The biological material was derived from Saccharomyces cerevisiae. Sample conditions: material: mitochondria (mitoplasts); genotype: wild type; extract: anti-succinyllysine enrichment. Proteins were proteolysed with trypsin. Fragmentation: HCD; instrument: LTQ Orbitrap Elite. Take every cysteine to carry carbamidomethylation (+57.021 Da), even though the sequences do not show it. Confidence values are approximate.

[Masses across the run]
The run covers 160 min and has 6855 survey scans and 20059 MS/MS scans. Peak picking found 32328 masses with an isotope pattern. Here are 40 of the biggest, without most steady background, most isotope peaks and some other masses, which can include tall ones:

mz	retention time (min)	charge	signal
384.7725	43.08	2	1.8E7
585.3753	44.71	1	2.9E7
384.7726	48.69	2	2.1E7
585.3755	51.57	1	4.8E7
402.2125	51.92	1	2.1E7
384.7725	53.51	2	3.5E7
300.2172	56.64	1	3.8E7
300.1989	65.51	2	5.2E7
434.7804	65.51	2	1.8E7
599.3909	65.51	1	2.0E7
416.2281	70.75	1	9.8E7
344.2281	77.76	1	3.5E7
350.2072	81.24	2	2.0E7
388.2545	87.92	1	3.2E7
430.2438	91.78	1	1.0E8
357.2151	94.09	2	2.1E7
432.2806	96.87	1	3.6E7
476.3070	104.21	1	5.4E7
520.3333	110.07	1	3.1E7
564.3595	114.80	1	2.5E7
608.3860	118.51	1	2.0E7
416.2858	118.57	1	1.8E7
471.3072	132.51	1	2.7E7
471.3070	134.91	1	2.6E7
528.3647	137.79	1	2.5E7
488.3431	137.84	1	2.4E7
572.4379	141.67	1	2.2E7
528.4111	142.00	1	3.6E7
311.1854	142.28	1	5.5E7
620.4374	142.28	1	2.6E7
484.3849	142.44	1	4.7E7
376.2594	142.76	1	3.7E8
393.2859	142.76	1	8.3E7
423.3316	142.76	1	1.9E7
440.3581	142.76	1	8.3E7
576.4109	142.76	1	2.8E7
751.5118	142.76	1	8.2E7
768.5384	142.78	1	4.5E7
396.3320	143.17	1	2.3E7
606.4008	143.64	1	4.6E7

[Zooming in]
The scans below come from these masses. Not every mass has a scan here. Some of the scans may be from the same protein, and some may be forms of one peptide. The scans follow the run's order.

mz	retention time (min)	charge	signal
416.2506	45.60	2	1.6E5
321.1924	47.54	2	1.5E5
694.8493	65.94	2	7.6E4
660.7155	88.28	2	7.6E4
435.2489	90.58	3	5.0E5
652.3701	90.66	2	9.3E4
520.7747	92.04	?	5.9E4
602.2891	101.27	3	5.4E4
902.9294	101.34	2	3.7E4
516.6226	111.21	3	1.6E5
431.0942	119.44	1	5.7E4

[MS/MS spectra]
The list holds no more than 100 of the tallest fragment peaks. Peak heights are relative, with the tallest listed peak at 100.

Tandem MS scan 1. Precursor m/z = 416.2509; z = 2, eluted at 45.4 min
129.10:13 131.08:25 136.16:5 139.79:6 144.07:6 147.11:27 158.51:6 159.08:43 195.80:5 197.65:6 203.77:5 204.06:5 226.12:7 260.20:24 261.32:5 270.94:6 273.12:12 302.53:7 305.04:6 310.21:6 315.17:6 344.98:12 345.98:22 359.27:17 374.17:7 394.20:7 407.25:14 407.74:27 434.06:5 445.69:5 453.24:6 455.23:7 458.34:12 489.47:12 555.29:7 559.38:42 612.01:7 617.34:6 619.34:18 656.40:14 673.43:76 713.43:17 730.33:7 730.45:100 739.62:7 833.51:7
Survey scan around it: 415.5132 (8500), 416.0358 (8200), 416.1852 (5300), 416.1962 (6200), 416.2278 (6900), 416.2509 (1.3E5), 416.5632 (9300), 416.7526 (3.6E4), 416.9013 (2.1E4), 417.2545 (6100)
Annotation: none
Best candidate: unknown

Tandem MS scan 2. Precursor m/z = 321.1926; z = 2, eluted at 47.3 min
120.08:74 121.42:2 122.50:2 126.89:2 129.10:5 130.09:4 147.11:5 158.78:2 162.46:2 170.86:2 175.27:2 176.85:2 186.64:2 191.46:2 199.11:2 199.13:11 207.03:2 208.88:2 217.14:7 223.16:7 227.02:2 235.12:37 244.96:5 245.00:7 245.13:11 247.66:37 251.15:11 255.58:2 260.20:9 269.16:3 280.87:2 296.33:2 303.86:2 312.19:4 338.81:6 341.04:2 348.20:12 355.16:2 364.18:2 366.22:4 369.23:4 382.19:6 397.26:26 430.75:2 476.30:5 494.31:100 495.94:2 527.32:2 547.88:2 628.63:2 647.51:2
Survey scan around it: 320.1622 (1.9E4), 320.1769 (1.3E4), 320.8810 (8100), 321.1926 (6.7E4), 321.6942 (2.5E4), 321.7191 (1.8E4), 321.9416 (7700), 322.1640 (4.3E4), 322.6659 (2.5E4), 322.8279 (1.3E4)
Annotation: none
Best candidate: no confident match

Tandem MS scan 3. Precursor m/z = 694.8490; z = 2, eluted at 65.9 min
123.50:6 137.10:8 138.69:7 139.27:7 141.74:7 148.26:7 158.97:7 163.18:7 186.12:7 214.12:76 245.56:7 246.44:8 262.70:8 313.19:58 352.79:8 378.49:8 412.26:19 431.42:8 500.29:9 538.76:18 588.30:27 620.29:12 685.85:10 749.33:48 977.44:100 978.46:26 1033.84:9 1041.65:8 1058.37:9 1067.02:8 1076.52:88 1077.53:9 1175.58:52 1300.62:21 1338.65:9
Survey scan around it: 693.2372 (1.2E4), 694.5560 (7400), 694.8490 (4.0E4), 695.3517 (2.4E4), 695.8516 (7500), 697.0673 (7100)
Annotation: 620.29 y6; 749.33 y7 +E; 977.44 y8 +K[Succinyl]; 1076.52 y9 +V; 538.76 y9²⁺; 1175.58 y10 +V; 588.30 y10²⁺; 214.12 b2 +VN; 313.19 b3 +V; 412.26 b4 +V; 186.12 a2; 685.85 p-H2O²⁺
Best candidate: VNVVK[Succinyl]EDEASAK
Reliability: probable, 90%

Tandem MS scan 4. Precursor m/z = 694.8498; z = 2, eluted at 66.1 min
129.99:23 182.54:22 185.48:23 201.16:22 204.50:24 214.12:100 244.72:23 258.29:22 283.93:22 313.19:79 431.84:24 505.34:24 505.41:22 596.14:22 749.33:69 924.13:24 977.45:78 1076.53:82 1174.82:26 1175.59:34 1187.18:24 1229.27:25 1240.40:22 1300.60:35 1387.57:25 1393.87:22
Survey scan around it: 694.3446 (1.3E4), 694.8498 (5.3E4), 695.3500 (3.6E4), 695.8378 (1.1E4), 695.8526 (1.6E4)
The same precursor as scan 3 and at about the same time. The peaks in common include scan 3's b2, b3, y7, y8, y9 and y10.
Annotation: 749.33 y7; 977.45 y8 +K[Succinyl]; 1076.53 y9 +V; 1175.59 y10 +V; 214.12 b2 +VN; 313.19 b3 +V
Best candidate: VNVVK[Succinyl]EDEASAK
Reliability: probable, 90%

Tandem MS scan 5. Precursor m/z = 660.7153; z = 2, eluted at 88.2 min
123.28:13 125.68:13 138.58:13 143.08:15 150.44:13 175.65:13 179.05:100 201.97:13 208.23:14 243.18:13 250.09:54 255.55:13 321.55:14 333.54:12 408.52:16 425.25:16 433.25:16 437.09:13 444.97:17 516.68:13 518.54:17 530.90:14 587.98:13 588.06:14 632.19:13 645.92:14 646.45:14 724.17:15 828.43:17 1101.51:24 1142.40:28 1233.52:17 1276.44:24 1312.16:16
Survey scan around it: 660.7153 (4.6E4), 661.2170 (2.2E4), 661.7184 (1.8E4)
Annotation: none
Best candidate: no confident match

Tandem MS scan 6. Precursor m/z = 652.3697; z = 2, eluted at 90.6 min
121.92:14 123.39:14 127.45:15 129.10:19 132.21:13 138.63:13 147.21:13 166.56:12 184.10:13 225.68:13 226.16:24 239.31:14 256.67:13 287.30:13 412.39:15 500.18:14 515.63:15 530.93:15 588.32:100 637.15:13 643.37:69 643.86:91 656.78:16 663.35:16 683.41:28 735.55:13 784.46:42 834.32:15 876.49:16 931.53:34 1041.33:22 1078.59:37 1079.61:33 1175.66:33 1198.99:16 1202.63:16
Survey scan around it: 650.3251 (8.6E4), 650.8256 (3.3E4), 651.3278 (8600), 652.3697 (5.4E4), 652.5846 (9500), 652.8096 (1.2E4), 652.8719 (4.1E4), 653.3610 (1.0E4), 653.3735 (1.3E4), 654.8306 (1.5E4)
Annotation: 683.41 y5; 784.46 y6 +T; 931.53 y7 +F; 1078.59 y8 +F; 1175.66 y9 +P; 588.32 y9²⁺; 226.16 b2 +KP; 643.37 p-H2O²⁺; 643.86 p-NH3²⁺
Best candidate: KPFFTPWKPR
Reliability: secure, 99%

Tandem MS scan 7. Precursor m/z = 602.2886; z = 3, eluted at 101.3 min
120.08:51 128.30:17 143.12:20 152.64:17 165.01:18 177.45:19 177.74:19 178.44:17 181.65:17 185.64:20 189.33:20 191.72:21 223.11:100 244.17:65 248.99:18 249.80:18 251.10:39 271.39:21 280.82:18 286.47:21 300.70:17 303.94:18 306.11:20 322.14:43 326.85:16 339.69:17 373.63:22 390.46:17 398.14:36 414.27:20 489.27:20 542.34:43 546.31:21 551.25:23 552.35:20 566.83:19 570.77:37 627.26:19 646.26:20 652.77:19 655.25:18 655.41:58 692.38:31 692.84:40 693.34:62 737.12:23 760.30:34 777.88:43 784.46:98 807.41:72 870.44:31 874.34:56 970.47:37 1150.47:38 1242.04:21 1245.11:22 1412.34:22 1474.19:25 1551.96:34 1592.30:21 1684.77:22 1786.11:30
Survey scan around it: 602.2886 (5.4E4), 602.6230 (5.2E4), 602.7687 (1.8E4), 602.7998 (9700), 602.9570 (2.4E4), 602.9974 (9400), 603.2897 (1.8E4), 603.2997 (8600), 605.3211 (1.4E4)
Annotation: 244.17 y2 +PK; 414.27 y4 +GL; 542.34 y5 +Q; 655.41 y6 +I; 784.46 y7 +E; 646.26 b5; 760.30 b6 +N; 874.34 b7 +N; 1150.47 b9 +FE; 120.08 F immonium
Best candidate: HYDTENNFEIQGLPK
Reliability: secure, 99%

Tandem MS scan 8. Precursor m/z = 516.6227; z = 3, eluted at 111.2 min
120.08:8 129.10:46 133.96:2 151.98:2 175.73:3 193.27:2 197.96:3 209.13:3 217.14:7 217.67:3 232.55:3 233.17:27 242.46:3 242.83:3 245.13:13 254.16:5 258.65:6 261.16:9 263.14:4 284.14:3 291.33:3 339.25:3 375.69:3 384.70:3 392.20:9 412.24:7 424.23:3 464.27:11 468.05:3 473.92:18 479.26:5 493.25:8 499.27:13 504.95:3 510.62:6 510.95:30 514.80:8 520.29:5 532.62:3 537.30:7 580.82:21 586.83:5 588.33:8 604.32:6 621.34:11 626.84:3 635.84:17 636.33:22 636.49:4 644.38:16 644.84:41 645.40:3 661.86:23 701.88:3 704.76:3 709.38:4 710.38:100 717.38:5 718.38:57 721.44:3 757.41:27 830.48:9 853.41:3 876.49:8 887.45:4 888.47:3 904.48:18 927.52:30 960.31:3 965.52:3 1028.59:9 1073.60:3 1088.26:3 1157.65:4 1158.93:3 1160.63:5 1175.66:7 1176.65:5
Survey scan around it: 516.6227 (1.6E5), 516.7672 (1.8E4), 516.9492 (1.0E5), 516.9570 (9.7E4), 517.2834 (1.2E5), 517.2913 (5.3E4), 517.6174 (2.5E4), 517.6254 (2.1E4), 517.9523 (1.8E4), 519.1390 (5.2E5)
Against scan 6, the neutral mass is about 244.12 Da heavier. Moved by the same mass, divided by the ion's charge: that scan's y5 to 927.52 (y7 here), y6 to 1028.59 (y8 here), y7 to 1175.66 (y9 here), y9²⁺ to 710.38 (y11²⁺ here).
Annotation: 263.14 y2 +PF; 258.65 y4²⁺ +PR; 644.38 y5 +K; 830.48 y6 +W; 927.52 y7 +P; 464.27 y7²⁺; 1028.59 y8 +T; 514.80 y8²⁺; 1175.66 y9 +F; 588.33 y9²⁺; 661.86 y10²⁺ +F; 710.38 y11²⁺ +P; 473.92 y11³⁺; 520.29 b4; 621.34 b5 +T; 718.38 b6 +P; 904.48 b7 +W; 245.13 y2-H2O; 499.27 y4-NH3; 1157.65 y9-H2O; 701.88 y11-NH3²⁺; 209.13 b2-NH3; 604.32 b5-NH3; 887.45 b7-NH3; 510.62 p-H2O³⁺; 510.95 p-NH3³⁺; 254.16 internal PR; 284.14 internal PW; 412.24 internal PWK; 493.25 internal PFFT; 120.08 F immonium
Best candidate: KPFFTPWKPRPF
Reliability: secure, 99%

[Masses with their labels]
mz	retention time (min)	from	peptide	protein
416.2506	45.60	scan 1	unknown	-
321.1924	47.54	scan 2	unknown	-
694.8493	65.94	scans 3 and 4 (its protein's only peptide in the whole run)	VNVVK[Succinyl]EDEASAK	YLH47 (rests on one peptide)
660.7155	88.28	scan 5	unknown	-
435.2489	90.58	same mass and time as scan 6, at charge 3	KPFFTPWKPR	NAM9
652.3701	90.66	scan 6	KPFFTPWKPR	NAM9
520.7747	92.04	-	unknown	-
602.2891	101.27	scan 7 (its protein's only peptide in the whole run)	HYDTENNFEIQGLPK	CTR1 (rests on one peptide)
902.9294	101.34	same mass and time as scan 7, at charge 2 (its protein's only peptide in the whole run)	HYDTENNFEIQGLPK	CTR1 (rests on one peptide)
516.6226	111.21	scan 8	KPFFTPWKPRPF	NAM9
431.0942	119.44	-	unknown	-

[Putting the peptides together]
- Scans 6 and 8: 2 peptides of Small ribosomal subunit protein uS4m (NAM9, P27929). These scans cover residues 419-430 of its 486 residues.